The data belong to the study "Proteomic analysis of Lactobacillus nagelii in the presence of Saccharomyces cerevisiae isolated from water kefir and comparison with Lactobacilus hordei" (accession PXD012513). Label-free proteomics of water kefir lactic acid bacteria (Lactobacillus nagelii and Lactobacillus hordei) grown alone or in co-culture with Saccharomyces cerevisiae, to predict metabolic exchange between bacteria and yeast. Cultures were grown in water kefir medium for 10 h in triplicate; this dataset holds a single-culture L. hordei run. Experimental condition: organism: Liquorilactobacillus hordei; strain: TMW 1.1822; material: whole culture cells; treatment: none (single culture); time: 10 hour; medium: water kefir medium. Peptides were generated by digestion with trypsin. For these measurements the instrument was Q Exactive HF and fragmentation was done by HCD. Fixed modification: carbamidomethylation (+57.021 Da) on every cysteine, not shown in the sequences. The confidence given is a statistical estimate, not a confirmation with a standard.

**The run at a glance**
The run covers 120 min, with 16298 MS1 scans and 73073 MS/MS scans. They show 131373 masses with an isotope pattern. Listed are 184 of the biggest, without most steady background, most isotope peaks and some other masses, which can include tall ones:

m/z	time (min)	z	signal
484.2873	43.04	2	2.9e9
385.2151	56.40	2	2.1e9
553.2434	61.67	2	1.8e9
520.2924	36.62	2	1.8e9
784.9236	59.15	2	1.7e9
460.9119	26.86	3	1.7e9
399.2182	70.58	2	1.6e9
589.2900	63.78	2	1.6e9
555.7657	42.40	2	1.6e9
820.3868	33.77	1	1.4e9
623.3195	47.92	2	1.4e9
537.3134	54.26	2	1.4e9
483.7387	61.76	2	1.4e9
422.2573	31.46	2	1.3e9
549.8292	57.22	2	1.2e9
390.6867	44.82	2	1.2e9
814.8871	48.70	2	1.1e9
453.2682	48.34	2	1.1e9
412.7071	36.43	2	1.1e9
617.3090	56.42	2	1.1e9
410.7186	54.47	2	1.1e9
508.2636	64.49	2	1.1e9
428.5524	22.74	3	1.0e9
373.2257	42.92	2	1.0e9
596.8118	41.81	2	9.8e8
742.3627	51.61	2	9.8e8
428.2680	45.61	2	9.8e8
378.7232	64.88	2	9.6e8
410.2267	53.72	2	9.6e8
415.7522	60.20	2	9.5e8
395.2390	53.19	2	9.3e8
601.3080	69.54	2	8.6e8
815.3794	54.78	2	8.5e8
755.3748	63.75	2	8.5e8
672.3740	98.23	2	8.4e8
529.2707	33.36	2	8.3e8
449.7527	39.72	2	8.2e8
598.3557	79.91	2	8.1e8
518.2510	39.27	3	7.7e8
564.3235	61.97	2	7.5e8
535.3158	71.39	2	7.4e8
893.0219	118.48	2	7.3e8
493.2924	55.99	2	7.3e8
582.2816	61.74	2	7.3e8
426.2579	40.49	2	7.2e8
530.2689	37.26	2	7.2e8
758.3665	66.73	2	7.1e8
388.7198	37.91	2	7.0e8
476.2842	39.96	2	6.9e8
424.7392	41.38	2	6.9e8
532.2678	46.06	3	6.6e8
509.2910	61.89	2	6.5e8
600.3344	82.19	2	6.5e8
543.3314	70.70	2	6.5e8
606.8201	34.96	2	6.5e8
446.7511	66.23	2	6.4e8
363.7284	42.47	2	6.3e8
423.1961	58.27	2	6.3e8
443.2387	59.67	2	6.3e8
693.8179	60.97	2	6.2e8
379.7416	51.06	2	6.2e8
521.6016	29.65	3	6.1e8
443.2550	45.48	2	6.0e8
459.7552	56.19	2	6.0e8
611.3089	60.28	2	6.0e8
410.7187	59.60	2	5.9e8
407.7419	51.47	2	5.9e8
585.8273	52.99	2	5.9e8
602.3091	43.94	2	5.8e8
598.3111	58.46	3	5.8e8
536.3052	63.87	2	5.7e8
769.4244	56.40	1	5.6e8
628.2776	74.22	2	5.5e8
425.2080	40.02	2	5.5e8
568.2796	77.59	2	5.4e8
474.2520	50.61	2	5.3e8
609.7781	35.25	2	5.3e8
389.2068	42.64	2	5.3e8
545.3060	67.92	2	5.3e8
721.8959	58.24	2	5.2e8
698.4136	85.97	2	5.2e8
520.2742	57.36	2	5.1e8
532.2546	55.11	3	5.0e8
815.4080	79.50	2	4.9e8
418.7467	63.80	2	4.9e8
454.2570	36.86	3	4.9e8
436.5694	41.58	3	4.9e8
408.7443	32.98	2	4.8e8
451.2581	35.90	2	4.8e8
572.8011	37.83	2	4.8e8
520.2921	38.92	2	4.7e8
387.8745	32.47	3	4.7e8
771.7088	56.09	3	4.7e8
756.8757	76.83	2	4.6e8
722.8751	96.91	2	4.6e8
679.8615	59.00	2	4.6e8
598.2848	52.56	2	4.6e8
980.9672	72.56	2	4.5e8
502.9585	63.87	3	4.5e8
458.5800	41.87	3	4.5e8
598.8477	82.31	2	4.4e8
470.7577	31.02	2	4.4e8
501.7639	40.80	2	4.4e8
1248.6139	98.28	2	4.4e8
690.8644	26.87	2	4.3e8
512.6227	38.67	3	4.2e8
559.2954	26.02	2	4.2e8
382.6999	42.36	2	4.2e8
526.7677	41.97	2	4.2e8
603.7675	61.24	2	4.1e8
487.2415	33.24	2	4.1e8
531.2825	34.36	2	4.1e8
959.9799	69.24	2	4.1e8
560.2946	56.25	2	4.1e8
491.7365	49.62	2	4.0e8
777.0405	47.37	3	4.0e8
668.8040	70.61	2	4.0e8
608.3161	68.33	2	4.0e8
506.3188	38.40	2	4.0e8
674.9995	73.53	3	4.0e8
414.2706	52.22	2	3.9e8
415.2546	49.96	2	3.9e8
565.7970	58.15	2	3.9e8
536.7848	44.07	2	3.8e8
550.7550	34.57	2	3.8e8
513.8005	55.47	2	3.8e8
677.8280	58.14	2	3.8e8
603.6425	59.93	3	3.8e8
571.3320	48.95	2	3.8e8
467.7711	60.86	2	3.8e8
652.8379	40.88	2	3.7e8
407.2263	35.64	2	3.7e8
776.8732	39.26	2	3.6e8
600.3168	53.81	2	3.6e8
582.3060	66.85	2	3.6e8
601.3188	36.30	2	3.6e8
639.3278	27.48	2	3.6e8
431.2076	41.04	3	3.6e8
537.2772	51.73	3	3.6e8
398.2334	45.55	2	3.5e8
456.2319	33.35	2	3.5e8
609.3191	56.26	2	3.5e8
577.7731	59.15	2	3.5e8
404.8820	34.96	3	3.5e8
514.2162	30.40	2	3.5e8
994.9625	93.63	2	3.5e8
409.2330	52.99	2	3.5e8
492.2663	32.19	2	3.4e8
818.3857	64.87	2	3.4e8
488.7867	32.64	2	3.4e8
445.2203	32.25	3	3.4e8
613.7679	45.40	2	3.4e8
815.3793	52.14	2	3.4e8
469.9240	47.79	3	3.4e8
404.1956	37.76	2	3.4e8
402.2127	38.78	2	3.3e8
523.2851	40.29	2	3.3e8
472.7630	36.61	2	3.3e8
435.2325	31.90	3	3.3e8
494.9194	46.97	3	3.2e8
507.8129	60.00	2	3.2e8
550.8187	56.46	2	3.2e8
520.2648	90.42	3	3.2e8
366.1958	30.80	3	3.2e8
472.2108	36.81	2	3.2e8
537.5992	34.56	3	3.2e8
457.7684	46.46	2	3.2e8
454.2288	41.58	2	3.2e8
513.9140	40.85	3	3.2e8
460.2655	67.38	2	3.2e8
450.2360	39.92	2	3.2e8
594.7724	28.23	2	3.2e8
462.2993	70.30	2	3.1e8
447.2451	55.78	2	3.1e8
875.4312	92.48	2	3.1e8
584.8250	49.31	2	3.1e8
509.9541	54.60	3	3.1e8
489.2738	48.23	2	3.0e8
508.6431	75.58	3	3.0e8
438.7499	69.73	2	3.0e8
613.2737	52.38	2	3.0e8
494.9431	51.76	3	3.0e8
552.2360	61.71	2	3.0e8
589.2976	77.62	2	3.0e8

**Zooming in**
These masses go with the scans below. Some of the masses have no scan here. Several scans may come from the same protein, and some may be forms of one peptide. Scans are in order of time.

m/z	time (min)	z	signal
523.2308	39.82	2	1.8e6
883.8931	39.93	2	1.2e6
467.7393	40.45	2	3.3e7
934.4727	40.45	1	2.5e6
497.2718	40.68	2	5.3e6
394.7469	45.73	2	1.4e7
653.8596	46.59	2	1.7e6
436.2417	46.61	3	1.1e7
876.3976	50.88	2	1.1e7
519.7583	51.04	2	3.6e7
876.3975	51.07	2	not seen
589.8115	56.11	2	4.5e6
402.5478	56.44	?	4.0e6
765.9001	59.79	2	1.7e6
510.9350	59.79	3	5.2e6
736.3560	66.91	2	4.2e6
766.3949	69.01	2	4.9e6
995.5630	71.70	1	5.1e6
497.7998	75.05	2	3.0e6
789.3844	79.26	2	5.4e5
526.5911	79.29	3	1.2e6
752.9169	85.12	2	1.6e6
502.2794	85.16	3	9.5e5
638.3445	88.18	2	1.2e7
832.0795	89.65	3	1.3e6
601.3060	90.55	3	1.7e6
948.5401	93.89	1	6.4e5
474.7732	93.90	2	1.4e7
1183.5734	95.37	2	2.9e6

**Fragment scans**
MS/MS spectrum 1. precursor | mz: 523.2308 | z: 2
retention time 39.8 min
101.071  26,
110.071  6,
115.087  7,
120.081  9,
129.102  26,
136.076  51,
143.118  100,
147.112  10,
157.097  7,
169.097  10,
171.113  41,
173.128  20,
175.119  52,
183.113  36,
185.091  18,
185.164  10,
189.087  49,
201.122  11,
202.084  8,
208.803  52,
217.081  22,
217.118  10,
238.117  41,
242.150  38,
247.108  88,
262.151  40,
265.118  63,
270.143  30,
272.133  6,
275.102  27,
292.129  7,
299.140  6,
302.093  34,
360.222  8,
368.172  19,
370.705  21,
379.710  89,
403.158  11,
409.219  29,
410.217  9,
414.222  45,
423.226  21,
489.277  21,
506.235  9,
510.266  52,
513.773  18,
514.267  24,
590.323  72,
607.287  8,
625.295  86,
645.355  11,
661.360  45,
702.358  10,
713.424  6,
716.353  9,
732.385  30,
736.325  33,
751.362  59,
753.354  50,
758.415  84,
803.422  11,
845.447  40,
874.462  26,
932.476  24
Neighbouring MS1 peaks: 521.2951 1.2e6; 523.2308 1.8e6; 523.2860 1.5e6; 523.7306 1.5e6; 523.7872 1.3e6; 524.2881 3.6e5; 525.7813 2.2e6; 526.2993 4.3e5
Best match: EYQDTFSR
Probability correct: 98%
Could also be: n/a
From: HAD family hydrolase (BSQ49_04750, A0A3Q8CCX1, Liquorilactobacillus hordei)
Annotation: 625.295 y5; 265.118 a2; 175.119 y1; 510.266 y4; 136.076 Imm-Y; 753.354 y6; 262.151 y2; 736.325 y6-NH3; 409.219 y3; 275.102 b2-H2O; 101.071 Imm-Q; 368.172 y6-H2O^2+; 403.158 b3-H2O; 120.081 Imm-F; 607.287 y5-H2O
Likely also present: LSSPATLNSR (2+), giving 201.122 b2; 489.277 y4; 590.323 y5; 661.360 y6; 758.415 y7; 845.447 y8; 932.476 y9

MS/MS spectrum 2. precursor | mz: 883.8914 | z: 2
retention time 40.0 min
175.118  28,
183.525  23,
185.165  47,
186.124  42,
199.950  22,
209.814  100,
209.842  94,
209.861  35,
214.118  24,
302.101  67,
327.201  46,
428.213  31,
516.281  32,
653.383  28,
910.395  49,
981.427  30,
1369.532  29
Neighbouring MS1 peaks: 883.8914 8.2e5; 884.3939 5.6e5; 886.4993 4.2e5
Best match: VINADGSEASM[Oxidation]CGNGIR
Probability correct: 90%
Could also be: n/a
From: Diaminopimelate epimerase (dapF, A0A3S6QUV2, Liquorilactobacillus hordei)
Annotation: 910.395 y8; 185.165 a2; 327.201 b3; 516.281 y5; 981.427 y9; 1369.532 y13; 175.118 y1

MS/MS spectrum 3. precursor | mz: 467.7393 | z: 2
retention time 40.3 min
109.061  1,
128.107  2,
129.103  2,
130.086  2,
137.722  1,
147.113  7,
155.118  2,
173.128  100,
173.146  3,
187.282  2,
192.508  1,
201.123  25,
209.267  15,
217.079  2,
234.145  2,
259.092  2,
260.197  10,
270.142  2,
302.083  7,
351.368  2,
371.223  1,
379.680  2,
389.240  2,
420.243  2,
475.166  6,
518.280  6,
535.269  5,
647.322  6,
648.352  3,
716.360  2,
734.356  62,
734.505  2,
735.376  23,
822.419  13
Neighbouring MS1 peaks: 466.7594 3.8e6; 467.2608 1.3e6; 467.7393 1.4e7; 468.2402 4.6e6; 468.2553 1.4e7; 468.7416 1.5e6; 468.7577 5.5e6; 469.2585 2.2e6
Best match: SLSEEELK
Probability correct: 99%
Could also be: n/a
From: Diaminopimelate epimerase (dapF, A0A3S6QUV2, Liquorilactobacillus hordei)
Annotation: 173.128 a2; 734.356 y6; 201.123 b2; 260.197 y2; 147.113 y1; 475.166 int. SEEE; 647.322 y5; 518.280 y4; 129.103 y1-H2O; 259.092 int. EE; 270.142 b3-H2O; 130.086 y1-NH3; 389.240 y3

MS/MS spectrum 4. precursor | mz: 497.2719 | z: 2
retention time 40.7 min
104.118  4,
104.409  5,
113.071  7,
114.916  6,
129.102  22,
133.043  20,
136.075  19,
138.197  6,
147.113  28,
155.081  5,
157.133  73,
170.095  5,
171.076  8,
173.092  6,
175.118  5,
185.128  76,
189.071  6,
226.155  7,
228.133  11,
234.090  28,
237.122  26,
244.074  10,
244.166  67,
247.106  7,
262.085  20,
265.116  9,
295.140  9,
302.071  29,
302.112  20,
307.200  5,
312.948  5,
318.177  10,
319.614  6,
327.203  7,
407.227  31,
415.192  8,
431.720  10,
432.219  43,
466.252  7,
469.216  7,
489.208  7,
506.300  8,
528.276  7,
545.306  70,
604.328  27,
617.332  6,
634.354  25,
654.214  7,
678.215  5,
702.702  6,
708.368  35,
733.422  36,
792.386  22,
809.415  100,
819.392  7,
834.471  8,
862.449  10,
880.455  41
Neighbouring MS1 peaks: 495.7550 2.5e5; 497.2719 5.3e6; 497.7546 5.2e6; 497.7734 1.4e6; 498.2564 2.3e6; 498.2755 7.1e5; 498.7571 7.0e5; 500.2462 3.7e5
Best match: IATYLNNGK
Probability correct: 99%
Could also be: n/a
From: Diaminopimelate epimerase (dapF, A0A3S6QUV2, Liquorilactobacillus hordei)
Annotation: 809.415 y7; 185.128 b2; 157.133 a2; 545.306 y5; 432.219 y4; 880.455 y8; 708.368 y6; 147.113 y1; 237.122 int. TY-CO; 129.102 y1-H2O; 792.386 y7-NH3; 136.075 Imm-Y; 228.133 int. LN; 318.177 y3; 862.449 y8-H2O; 431.720 y8-H2O^2+; 265.116 int. TY; 415.192 y4-NH3; 247.106 int. TY-H2O; 528.276 y5-NH3; 173.092 int. AT; 155.081 int. AT-H2O

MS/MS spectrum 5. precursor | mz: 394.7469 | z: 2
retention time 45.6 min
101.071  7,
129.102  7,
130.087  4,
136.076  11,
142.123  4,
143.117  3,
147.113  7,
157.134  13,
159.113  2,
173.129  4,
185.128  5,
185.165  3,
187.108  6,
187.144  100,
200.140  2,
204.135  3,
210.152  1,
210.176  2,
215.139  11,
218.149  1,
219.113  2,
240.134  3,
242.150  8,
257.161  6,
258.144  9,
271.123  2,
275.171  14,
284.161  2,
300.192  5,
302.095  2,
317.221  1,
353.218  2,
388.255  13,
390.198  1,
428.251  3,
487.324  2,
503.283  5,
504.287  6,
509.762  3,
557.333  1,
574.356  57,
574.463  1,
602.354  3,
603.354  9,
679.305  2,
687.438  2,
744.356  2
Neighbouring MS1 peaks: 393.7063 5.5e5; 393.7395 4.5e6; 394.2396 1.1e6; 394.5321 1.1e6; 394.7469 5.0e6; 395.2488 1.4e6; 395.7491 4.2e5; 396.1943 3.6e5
Best match: TISVLQK
Probability correct: 99%
Could also be: n/a
From: HAD family hydrolase (BSQ49_04750, A0A3Q8CCX1, Liquorilactobacillus hordei)
Annotation: 187.144 a2; 574.356 y5; 275.171 y2; 388.255 y3; 215.139 b2; 258.144 y2-NH3; 242.150 int. LQ; 129.102 y1-H2O; 101.071 Imm-Q; 147.113 y1; 187.108 int. SV; 257.161 y2-H2O; 300.192 int. ISV; 130.087 y1-NH3; 428.251 int. SVLQ; 487.324 y4; 159.113 int. SV-CO; 687.438 y6; 284.161 b3-H2O; 557.333 y5-NH3

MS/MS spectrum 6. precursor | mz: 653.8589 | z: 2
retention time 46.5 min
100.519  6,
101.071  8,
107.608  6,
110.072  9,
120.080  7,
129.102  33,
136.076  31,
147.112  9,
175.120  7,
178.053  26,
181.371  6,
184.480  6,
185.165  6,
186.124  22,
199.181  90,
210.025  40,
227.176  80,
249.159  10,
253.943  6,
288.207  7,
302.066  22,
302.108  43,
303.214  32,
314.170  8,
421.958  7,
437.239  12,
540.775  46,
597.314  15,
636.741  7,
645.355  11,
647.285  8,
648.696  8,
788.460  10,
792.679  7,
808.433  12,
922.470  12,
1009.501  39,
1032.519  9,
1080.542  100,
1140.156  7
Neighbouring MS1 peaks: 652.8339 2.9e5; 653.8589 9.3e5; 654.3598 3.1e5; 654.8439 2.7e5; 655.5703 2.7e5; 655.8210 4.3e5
Best match: LLASNYNIDRK
Probability correct: 99%
Could also be: n/a
From: HAD family hydrolase (BSQ49_04750, A0A3Q8CCX1, Liquorilactobacillus hordei)
Annotation: 1080.542 y9; 199.181 a2; 227.176 b2; 540.775 y9^2+; 1009.501 y8; 129.102 y1-H2O; 303.214 y2; 136.076 Imm-Y; 597.314 y10^2+; 922.470 y7; 808.433 y6; 645.355 y5; 147.112 y1

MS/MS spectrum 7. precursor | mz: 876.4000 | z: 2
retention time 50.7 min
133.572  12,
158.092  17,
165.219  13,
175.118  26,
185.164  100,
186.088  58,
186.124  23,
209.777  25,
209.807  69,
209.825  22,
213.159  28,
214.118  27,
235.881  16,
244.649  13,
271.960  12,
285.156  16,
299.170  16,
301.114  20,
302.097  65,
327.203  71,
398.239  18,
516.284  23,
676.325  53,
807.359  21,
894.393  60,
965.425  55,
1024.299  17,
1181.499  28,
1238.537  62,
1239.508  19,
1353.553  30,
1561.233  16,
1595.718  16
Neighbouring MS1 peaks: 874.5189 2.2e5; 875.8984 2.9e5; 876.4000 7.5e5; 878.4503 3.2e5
Best match: VINADGSEASMCGNGIR at M+1
Probability correct: 95%
Could also be: n/a
From: Diaminopimelate epimerase (dapF, A0A3S6QUV2, Liquorilactobacillus hordei)
Annotation: 185.164 a2; 327.203 b3; 1238.537 y12; 894.393 y8; 186.088 int. NA; 965.425 y9; 676.325 y6; 1353.553 y13; 213.159 b2; 1181.499 y11; 175.118 y1; 516.284 y5; 807.359 y7; 301.114 int. NAD; 398.239 b4; 158.092 y1-NH3; 299.170 int. INA; 285.156 int. NGI

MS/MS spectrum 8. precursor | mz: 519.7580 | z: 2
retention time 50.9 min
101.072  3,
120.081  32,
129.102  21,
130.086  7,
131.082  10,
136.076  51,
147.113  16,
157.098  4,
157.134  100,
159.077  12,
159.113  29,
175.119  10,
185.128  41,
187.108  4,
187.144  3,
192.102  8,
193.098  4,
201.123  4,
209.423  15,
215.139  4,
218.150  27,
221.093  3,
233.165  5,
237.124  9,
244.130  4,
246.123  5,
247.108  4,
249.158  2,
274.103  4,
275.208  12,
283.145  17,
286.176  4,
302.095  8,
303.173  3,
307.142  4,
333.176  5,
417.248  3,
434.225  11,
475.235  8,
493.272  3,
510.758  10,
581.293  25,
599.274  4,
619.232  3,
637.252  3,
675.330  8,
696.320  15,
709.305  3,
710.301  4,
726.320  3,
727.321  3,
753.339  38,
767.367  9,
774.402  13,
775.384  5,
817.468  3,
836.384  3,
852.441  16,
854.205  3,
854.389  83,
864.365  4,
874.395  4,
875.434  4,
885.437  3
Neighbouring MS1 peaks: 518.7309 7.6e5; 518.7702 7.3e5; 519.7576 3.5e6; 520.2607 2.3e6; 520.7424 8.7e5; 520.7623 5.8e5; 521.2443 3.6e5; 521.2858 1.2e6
Best match: ALTGDFTDAK
Probability correct: 99%
Could also be: n/a
From: Diaminopimelate epimerase (dapF, A0A3S6QUV2, Liquorilactobacillus hordei)
Annotation: 157.134 a2; 854.389 y8; 185.128 b2; 753.339 y7; 120.081 Imm-F; 218.150 y2; 581.293 y5; 129.102 y1-H2O; 147.113 y1; 696.320 y6; 159.077 int. TG; 434.225 y4; 131.082 int. TG-CO; 510.758 p-H2O^2+; 475.235 y9-H2O^2+; 130.086 y1-NH3; 333.176 y3; 874.395 b9-H2O; 274.103 int. TGD; 201.123 y2-NH3; 286.176 b3; 215.139 int. LT; 187.144 int. LT-CO; 836.384 y8-H2O

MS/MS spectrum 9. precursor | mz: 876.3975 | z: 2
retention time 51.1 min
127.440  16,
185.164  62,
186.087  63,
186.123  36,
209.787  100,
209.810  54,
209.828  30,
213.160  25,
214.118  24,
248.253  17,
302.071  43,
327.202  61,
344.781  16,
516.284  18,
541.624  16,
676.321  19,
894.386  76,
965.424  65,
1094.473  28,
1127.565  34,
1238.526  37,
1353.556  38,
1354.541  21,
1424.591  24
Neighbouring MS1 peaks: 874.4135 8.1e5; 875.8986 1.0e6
Best match: VINADGSEASMCGNGIR at M+1
Probability correct: 95%
Could also be: n/a
From: Diaminopimelate epimerase (dapF, A0A3S6QUV2, Liquorilactobacillus hordei)
Annotation: 894.386 y8; 965.424 y9; 186.087 int. NA; 185.164 a2; 327.202 b3; 1353.556 y13; 1238.526 y12; 1094.473 y10; 213.160 b2; 1424.591 y14; 676.321 y6; 516.284 y5

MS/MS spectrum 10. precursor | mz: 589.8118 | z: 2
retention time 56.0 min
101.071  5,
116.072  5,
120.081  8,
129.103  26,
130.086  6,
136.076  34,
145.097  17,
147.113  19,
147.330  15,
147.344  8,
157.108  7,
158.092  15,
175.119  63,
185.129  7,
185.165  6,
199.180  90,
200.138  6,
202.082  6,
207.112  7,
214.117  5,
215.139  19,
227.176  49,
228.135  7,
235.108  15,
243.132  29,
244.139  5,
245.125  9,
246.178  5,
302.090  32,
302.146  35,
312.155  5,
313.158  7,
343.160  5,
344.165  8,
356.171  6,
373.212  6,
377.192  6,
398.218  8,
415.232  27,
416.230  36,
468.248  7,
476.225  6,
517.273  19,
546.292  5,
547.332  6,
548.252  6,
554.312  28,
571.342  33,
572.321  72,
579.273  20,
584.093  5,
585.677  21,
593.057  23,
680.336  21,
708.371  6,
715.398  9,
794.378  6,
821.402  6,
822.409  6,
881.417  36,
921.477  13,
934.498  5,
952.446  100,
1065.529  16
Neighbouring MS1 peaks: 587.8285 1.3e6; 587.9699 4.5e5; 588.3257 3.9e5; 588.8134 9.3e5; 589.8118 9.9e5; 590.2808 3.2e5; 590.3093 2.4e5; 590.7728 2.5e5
Against scan 6, the neutral mass is about 128.09 Da lighter. Shared peaks include scan 6's b2. Shifted by that mass: scan 6's y2 to 175.119 (y1 here), y5 to 517.273 (y4 here), y6 to 680.336 (y5 here), y7 to 794.378 (y6 here), y8 to 881.417 (y7 here).
Best match: LLASNYNIDR
Probability correct: 99%
Could also be: n/a
From: HAD family hydrolase (BSQ49_04750, A0A3Q8CCX1, Liquorilactobacillus hordei)
Annotation: 952.446 y8; 199.180 a2; 175.119 y1; 227.176 b2; 881.417 y7; 136.076 Imm-Y; 680.336 y5; 517.273 y4; 1065.529 y9; 158.092 y1-NH3; 157.108 y1-H2O; 794.378 y6; 343.160 int. NID

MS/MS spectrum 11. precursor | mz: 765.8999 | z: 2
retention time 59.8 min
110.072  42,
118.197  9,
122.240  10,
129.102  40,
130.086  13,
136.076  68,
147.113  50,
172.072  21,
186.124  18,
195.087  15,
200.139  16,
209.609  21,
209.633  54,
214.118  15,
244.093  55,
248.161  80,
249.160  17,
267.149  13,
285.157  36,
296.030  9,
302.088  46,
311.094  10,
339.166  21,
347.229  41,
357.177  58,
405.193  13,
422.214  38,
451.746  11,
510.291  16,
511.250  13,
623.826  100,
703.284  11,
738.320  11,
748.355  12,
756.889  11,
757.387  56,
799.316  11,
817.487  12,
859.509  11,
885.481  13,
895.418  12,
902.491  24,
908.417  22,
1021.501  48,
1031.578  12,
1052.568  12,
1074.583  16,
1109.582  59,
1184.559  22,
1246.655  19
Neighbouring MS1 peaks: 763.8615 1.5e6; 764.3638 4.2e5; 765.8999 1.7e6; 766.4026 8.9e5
Best match: NGLHGGSDGILYVTK
Probability correct: 99%
Could also be: n/a
From: Diaminopimelate epimerase (dapF, A0A3S6QUV2, Liquorilactobacillus hordei)
Annotation: 623.826 y12^2+; 248.161 y2; 136.076 Imm-Y; 1109.582 y11; 757.387 p-NH3^2+; 147.113 y1; 1021.501 b11; 110.072 Imm-H; 347.229 y3; 129.102 y1-H2O; 422.214 b4; 285.157 b3; 1184.559 b12; 908.417 b10; 172.072 b2; 1246.655 y12; 510.291 y4; 195.087 int. HG; 511.250 b11^2+; 130.086 y1-NH3; 267.149 b3-H2O; 405.193 b4-NH3; 1052.568 y10; 756.889 p-H2O^2+; 738.320 b8

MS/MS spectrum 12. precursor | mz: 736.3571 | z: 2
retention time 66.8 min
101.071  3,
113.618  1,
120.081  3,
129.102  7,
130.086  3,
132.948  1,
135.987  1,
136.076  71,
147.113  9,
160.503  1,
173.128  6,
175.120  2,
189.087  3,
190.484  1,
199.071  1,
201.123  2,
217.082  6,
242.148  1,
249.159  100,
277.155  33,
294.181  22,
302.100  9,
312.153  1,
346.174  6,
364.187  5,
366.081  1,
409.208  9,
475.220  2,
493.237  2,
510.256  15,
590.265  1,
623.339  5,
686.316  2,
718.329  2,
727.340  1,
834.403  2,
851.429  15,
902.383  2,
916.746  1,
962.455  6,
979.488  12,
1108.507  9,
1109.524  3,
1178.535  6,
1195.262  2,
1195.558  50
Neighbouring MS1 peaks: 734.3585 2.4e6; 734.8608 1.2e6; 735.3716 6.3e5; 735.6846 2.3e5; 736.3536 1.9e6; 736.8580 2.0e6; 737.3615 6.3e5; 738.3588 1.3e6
Best match: YLSEQNNLTDFK
Probability correct: 99%
Could also be: n/a
From: Diaminopimelate epimerase (dapF, A0A3S6QUV2, Liquorilactobacillus hordei)
Annotation: 249.159 a2; 136.076 Imm-Y; 1195.558 y10; 277.155 b2; 294.181 y2; 510.256 y4; 851.429 y7; 979.488 y8; 409.208 y3; 147.113 y1; 129.102 y1-H2O; 962.455 b8; 1178.535 b10; 217.082 int. SE; 173.128 int. LS-CO; 346.174 b3-H2O; 623.339 y5; 364.187 b3; 189.087 int. SE-CO; 130.086 y1-NH3; 101.071 Imm-Q; 120.081 Imm-F; 201.123 int. LS; 834.403 y7-NH3; 493.237 b4; 475.220 b4-H2O; 199.071 int. SE-H2O

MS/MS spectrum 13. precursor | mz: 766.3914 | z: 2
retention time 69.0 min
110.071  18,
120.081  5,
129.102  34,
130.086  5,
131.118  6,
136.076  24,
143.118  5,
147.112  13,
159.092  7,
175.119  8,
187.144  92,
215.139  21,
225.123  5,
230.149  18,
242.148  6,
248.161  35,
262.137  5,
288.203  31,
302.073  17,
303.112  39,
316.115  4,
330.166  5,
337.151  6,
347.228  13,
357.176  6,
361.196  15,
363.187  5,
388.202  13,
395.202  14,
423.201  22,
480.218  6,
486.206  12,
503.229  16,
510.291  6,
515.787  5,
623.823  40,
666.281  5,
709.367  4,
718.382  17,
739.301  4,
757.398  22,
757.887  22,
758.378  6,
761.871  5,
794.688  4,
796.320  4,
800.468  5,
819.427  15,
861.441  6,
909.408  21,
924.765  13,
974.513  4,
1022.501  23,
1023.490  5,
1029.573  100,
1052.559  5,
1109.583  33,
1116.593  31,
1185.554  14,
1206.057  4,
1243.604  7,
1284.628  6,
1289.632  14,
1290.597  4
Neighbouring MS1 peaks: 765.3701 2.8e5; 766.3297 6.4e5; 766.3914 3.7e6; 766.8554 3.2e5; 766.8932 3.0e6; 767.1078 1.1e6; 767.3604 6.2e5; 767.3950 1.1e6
Relative to scan 11, this peptide measures about 0.98 Da heavier. Shared peaks include scan 11's y1, y2, y3, y4, y10, y11 and y12^2+. Moved by the same mass: scan 11's b4 to 423.201, b8 to 739.301, b10 to 909.408, b11 to 1022.501, b12 to 1185.554.
Best match: N[Deamidated]GLHGGSDGILYVTK
Probability correct: 90%
Could also be: n/a
From: Diaminopimelate epimerase (dapF, A0A3S6QUV2, Liquorilactobacillus hordei)
Annotation: 623.823 y12^2+; 248.161 y2; 129.102 y1-H2O; 1109.583 y11; 136.076 Imm-Y; 1022.501 b11; 423.201 b4; 757.887 p-NH3^2+; 909.408 b10; 230.149 y2-H2O; 110.071 Imm-H; 503.229 b11-NH3^2+; 1185.554 b12; 395.202 a4; 347.228 y3; 147.112 y1; 510.291 y4; 1284.628 b13; 480.218 b5; 1052.559 y10; 130.086 y1-NH3; 796.320 b9; 739.301 b8

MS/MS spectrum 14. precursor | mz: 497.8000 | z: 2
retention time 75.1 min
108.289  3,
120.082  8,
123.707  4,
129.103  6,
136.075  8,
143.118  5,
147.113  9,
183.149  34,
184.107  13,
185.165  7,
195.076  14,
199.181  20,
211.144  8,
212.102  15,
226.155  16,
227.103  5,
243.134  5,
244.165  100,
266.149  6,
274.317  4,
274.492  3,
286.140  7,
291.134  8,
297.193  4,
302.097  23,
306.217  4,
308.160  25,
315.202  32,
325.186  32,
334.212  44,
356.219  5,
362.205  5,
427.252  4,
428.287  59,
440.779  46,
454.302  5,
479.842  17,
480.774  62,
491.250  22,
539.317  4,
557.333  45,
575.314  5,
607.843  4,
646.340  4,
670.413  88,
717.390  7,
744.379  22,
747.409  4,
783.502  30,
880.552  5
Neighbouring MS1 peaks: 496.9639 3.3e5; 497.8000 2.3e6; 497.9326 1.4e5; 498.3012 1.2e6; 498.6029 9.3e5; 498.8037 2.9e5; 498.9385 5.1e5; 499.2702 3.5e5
Best match: NPILELAPK
Probability correct: 99%
Could also be: n/a
From: HAD family hydrolase (BSQ49_04750, A0A3Q8CCX1, Liquorilactobacillus hordei)
Annotation: 244.165 y2; 670.413 y6; 428.287 y4; 440.779 y8^2+; 557.333 y5; 183.149 int. PI-CO; 325.186 b3; 315.202 y3; 783.502 y7; 308.160 b3-NH3; 226.155 y2-H2O; 212.102 b2; 195.076 b2-NH3; 184.107 a2; 147.113 y1; 211.144 int. PI; 129.103 y1-H2O; 243.134 int. LE; 356.219 int. ILE; 880.552 y8; 427.252 int. LELA; 539.317 y5-H2O; 297.193 a3

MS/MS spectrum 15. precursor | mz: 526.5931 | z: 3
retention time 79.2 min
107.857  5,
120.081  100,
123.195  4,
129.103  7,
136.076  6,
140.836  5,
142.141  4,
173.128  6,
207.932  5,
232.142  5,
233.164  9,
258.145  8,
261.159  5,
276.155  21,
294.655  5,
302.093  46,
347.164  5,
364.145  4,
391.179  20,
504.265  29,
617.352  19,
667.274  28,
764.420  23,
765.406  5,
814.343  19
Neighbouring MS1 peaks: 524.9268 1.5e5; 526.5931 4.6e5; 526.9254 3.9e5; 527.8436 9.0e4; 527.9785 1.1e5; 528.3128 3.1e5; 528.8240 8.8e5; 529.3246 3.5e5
Best match: VHGSGNDFFILDEK
Probability correct: 90%
Could also be: n/a
From: Diaminopimelate epimerase (dapF, A0A3S6QUV2, Liquorilactobacillus hordei)
Annotation: 120.081 Imm-F; 504.265 y4; 667.274 b7; 764.420 y6; 276.155 y2; 391.179 y3; 814.343 b8; 617.352 y5; 233.164 int. FI-CO; 258.145 y2-H2O; 129.103 y1-H2O; 261.159 int. FI

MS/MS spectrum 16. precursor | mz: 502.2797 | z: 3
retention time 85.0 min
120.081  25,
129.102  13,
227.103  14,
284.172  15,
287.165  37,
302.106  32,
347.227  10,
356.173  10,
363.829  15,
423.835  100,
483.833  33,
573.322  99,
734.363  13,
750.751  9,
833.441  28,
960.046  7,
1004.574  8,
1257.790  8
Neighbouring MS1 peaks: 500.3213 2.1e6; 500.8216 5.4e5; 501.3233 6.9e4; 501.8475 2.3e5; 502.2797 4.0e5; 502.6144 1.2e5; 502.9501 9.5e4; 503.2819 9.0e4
Best match: TKLFDEVVPELSK
Probability correct: 90%
Could also be: n/a
From: Diaminopimelate epimerase (dapF, A0A3S6QUV2, Liquorilactobacillus hordei)
Annotation: 573.322 y5; 287.165 y5^2+; 833.441 b7; 120.081 Imm-F; 227.103 int. PE; 734.363 b6; 129.102 y1-H2O; 347.227 y3

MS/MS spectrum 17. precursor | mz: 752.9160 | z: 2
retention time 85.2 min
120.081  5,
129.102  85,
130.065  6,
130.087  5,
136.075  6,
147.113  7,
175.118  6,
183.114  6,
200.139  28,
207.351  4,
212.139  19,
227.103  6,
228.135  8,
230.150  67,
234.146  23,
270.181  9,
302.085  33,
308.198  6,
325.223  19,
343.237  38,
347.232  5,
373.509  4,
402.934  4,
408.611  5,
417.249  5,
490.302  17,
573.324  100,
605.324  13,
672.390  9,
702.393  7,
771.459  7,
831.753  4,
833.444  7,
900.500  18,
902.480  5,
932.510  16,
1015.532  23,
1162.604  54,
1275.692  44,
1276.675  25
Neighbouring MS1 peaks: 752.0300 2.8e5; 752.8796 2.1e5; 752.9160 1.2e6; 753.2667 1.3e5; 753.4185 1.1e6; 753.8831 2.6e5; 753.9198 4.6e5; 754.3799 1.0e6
Same neutral mass as scan 16, at another charge and at about the same time. Recurring here: that scan's b7, y3 and y5.
Best match: TKLFDEVVPELSK
Probability correct: 99%
Could also be: n/a
From: Diaminopimelate epimerase (dapF, A0A3S6QUV2, Liquorilactobacillus hordei)
Annotation: 573.324 y5; 129.102 y1-H2O; 230.150 b2; 1162.604 y10; 1275.692 y11; 343.237 b3; 1015.532 y9; 234.146 y2; 325.223 b3-H2O; 212.139 b2-H2O; 900.500 y8; 490.302 b4; 932.510 b8; 605.324 b5; 672.390 y6; 833.444 b7; 702.393 y12^2+; 771.459 y7; 147.113 y1; 227.103 int. PE; 120.081 Imm-F; 130.087 y1-NH3; 347.232 y3

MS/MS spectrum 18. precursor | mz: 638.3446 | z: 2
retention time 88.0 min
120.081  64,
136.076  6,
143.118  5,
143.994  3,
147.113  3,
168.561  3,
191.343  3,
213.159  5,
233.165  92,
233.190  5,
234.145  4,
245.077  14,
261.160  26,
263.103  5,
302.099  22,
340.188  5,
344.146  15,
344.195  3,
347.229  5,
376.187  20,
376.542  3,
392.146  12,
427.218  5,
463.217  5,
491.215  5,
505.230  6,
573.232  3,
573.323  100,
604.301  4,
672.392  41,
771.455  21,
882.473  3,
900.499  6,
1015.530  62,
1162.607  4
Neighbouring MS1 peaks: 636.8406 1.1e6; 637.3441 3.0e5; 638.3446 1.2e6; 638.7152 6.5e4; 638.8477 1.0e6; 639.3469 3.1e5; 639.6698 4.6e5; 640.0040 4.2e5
Relative to scan 16, this peptide measures about 229.14 Da lighter. Shared peaks include scan 16's y3 and y5. Moved by the same mass: that scan's b6 to 505.230 (b4 here), b7 to 604.301 (b5 here).
Best match: LFDEVVPELSK
Probability correct: 99%
Could also be: n/a
From: Diaminopimelate epimerase (dapF, A0A3S6QUV2, Liquorilactobacillus hordei)
Annotation: 573.323 y5; 233.165 a2; 120.081 Imm-F; 1015.530 y9; 672.392 y6; 261.160 b2; 771.455 y7; 376.187 b3; 344.146 int. DEV; 245.077 int. DE; 392.146 int. FDE; 505.230 b4; 900.499 y8; 427.218 int. PELS; 263.103 int. FD; 491.215 int. FDEV; 340.188 int. PEL; 347.229 y3; 234.145 y2; 1162.607 y10; 604.301 b5; 147.113 y1

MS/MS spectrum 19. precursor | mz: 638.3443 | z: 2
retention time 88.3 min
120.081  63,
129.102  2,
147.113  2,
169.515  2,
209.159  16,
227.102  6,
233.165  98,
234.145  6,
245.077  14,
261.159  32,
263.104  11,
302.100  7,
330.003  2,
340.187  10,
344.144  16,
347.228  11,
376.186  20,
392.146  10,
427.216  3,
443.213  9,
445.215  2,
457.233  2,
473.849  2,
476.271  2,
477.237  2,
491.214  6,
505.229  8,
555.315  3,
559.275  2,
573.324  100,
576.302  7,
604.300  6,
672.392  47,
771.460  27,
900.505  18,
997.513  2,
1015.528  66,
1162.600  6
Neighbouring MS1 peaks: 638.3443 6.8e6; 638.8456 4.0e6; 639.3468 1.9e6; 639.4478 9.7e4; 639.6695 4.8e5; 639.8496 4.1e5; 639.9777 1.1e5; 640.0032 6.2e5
Same precursor as scan 18 and at about the same time. The peaks in common include scan 18's y2, y3, y5, y6, y7, y8, y9 and y10.
Best match: LFDEVVPELSK
Probability correct: 99%
Could also be: n/a
From: Diaminopimelate epimerase (dapF, A0A3S6QUV2, Liquorilactobacillus hordei)
Annotation: 573.324 y5; 233.165 a2; 1015.528 y9; 120.081 Imm-F; 672.392 y6; 261.159 b2; 771.460 y7; 376.186 b3; 900.505 y8; 344.144 int. DEV; 245.077 int. DE; 347.228 y3; 263.104 int. FD; 392.146 int. FDE; 340.187 int. PEL; 443.213 int. DEVV; 505.229 b4; 576.302 a5; 227.102 int. PE; 1162.600 y10; 234.145 y2; 491.214 int. FDEV; 604.300 b5; 555.315 y5-H2O; 427.216 int. PELS; 129.102 y1-H2O; 997.513 y9-H2O; 477.237 a4; 476.271 y4; 147.113 y1

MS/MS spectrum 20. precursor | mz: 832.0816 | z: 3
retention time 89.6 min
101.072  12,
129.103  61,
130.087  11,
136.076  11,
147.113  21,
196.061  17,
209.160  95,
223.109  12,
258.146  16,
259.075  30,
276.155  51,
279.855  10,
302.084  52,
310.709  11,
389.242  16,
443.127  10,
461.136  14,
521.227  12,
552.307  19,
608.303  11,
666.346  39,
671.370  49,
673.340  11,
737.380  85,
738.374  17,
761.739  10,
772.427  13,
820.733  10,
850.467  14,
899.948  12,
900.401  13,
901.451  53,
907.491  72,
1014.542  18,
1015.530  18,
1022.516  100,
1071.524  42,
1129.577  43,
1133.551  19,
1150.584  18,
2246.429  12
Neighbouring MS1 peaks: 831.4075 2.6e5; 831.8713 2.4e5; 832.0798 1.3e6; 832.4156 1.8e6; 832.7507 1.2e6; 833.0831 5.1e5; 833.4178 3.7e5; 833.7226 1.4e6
Best match: KISNDITELDNTQDGLANYLEK
Probability correct: 99%
Could also be: n/a
From: HAD family hydrolase (BSQ49_04750, A0A3Q8CCX1, Liquorilactobacillus hordei)
Annotation: 1022.516 y9; 737.380 y6; 907.491 y8; 129.103 y1-H2O; 901.451 b8; 276.155 y2; 671.370 b6; 1129.577 b10; 666.346 y5; 147.113 y1; 1133.551 y10-NH3; 552.307 y4; 1150.584 y10; 1014.542 b9; 258.146 y2-H2O; 389.242 y3; 850.467 y7; 772.427 b7; 101.072 Imm-Q; 136.076 Imm-Y; 130.087 y1-NH3

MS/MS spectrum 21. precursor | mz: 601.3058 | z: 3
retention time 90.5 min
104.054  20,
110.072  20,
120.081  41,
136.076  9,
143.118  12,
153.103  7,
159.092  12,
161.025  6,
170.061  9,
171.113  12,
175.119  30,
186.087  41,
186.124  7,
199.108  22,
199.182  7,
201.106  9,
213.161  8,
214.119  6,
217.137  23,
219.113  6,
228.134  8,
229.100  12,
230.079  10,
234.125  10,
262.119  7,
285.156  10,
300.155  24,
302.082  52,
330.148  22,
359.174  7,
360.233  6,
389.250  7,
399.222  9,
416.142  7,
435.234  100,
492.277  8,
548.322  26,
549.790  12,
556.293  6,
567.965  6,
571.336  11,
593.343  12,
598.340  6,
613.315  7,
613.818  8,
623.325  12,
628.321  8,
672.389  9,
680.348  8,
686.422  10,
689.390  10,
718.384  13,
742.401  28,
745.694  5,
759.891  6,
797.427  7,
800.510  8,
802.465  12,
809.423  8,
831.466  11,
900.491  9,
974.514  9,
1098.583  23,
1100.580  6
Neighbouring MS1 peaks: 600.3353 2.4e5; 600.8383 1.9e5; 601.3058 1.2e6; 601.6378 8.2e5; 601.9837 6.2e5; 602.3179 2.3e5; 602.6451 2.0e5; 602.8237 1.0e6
Best match: TPMINFN[Deamidated]GALGHIPYR
Probability correct: 99%
Could also be: n/a
From: HAD family hydrolase (BSQ49_04750, A0A3Q8CCX1, Liquorilactobacillus hordei)
Annotation: 435.234 y3; 120.081 Imm-F; 175.119 y1; 742.401 y6; 548.322 y4; 1098.583 y10; 199.108 b2; 330.148 b3; 110.072 Imm-H; 104.054 Imm-M; 549.790 y10^2+; 171.113 a2; 229.100 int. PM; 623.325 y11^2+; 234.125 int. NF-CO; 136.076 Imm-Y; 201.106 int. PM-CO; 680.348 y12^2+; 228.134 int. IN; 492.277 y9^2+; 359.174 int. MIN; 262.119 int. NF

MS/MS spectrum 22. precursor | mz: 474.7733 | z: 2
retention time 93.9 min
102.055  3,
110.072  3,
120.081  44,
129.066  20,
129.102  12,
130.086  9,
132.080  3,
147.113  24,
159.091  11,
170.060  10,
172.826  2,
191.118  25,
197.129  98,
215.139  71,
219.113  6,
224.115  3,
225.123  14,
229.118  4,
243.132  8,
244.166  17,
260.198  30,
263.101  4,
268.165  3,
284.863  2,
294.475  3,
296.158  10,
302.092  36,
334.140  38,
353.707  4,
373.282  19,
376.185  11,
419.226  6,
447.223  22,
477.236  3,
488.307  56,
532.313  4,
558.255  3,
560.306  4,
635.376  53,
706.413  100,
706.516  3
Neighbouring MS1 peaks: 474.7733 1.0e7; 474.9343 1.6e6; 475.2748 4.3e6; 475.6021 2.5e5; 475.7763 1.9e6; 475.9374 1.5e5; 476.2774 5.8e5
Best match: EIAFDLLK
Probability correct: 99%
Could also be: n/a
From: HAD family hydrolase (BSQ49_04750, A0A3Q8CCX1, Liquorilactobacillus hordei)
Annotation: 706.413 y6; 215.139 a2; 488.307 y4; 635.376 y5; 120.081 Imm-F; 334.140 int. AFD; 260.198 y2; 191.118 int. AF-CO; 147.113 y1; 447.223 int. IAFD; 373.282 y3; 225.123 b2-H2O; 129.102 y1-H2O; 376.185 int. FDL; 296.158 b3-H2O; 130.086 y1-NH3; 243.132 b2; 219.113 int. AF; 263.101 int. FD; 229.118 int. DL; 353.707 y6^2+; 102.055 a1; 558.255 b5-H2O

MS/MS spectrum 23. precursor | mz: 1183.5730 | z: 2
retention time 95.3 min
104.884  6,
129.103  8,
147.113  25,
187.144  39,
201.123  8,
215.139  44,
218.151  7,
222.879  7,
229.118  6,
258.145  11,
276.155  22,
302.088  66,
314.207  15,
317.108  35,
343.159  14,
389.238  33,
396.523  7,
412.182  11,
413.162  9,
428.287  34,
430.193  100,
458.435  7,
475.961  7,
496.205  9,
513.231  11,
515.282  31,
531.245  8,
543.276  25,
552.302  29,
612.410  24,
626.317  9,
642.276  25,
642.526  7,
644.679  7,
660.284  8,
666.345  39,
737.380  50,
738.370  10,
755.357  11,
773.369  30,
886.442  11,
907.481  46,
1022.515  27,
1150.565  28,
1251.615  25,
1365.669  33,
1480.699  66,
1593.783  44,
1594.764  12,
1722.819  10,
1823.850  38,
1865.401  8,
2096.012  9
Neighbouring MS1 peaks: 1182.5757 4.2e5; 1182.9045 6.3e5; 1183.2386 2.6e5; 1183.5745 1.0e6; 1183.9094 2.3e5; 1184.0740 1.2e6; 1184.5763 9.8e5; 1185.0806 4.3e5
Relative to scan 20, the neutral mass is about 128.09 Da lighter. Shared peaks include scan 20's y2, y3, y4, y5, y6, y8, y9 and y10. Shifted by that mass: scan 20's b6 to 543.276 (b5 here), b8 to 773.369 (b7 here), b9 to 886.442 (b8 here).
Best match: ISNDITELDNTQDGLANYLEK
Probability correct: 99%
Could also be: n/a
From: HAD family hydrolase (BSQ49_04750, A0A3Q8CCX1, Liquorilactobacillus hordei)
Annotation: 430.193 b4; 1480.699 y13; 737.380 y6; 907.481 y8; 1593.783 y14; 215.139 int. IT; 666.345 y5; 187.144 int. IT-CO; 1823.850 y16; 317.108 int. SND; 1365.669 y12; 389.238 y3; 515.282 a5; 773.369 b7; 552.302 y4; 1150.565 y10; 1022.515 y9; 147.113 y1; 543.276 b5; 1251.615 y11; 276.155 y2; 343.159 int. NDI; 755.357 b7-H2O; 258.145 y2-H2O; 412.182 b4-H2O; 886.442 b8; 1722.819 y15; 413.162 b4-NH3; 626.317 y11^2+; 201.123 b2; 129.103 y1-H2O; 229.118 int. DI

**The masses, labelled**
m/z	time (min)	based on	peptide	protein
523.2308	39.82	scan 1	EYQDTFSR	HAD family hydrolase (A0A3Q8CCX1)
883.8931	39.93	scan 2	VINADGSEASM[Oxidation]CGNGIR	dapF
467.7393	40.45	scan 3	SLSEEELK	dapF
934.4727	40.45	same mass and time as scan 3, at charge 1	SLSEEELK	dapF
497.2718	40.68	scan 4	IATYLNNGK	dapF
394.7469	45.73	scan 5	TISVLQK	HAD family hydrolase (A0A3Q8CCX1)
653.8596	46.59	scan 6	LLASNYNIDRK	HAD family hydrolase (A0A3Q8CCX1)
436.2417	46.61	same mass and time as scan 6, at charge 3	LLASNYNIDRK	HAD family hydrolase (A0A3Q8CCX1)
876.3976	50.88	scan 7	VINADGSEASMCGNGIR at M+1	dapF
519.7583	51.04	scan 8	ALTGDFTDAK	dapF
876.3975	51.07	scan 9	VINADGSEASMCGNGIR at M+1	dapF
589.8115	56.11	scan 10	LLASNYNIDR	HAD family hydrolase (A0A3Q8CCX1)
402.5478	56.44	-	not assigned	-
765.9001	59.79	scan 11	NGLHGGSDGILYVTK	dapF
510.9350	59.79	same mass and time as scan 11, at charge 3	NGLHGGSDGILYVTK	dapF
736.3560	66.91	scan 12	YLSEQNNLTDFK	dapF
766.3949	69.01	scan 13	N[Deamidated]GLHGGSDGILYVTK	dapF
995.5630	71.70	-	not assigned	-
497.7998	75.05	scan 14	NPILELAPK	HAD family hydrolase (A0A3Q8CCX1)
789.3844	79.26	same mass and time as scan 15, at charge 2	VHGSGNDFFILDEK	dapF
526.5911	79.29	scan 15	VHGSGNDFFILDEK	dapF
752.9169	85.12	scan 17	TKLFDEVVPELSK	dapF
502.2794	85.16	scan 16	TKLFDEVVPELSK	dapF
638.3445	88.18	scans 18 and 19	LFDEVVPELSK	dapF
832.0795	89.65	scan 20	KISNDITELDNTQDGLANYLEK	HAD family hydrolase (A0A3Q8CCX1)
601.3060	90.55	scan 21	TPMINFN[Deamidated]GALGHIPYR	HAD family hydrolase (A0A3Q8CCX1)
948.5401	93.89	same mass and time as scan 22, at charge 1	EIAFDLLK	HAD family hydrolase (A0A3Q8CCX1)
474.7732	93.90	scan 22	EIAFDLLK	HAD family hydrolase (A0A3Q8CCX1)
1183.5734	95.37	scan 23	ISNDITELDNTQDGLANYLEK	HAD family hydrolase (A0A3Q8CCX1)

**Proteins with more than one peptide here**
- Scans 1, 5, 6, 10, 14, 20, 21, 22 and 23: 9 peptides of HAD family hydrolase (BSQ49_04750, A0A3Q8CCX1, Liquorilactobacillus hordei). These scans cover residues 25-31, 61-76, 81-96, 182-190, 200-210 and 243-264 of its 270 residues.
- Scans 2, 3, 4, 7, 8, 9, 11, 12, 13, 15, 16, 17, 18 and 19: 9 peptides of Diaminopimelate epimerase (dapF, A0A3S6QUV2, Liquorilactobacillus hordei). These scans cover residues 6-19, 24-31, 42-56, 68-84, 89-100, 145-157, 188-196 and 299-308 of its 325 residues.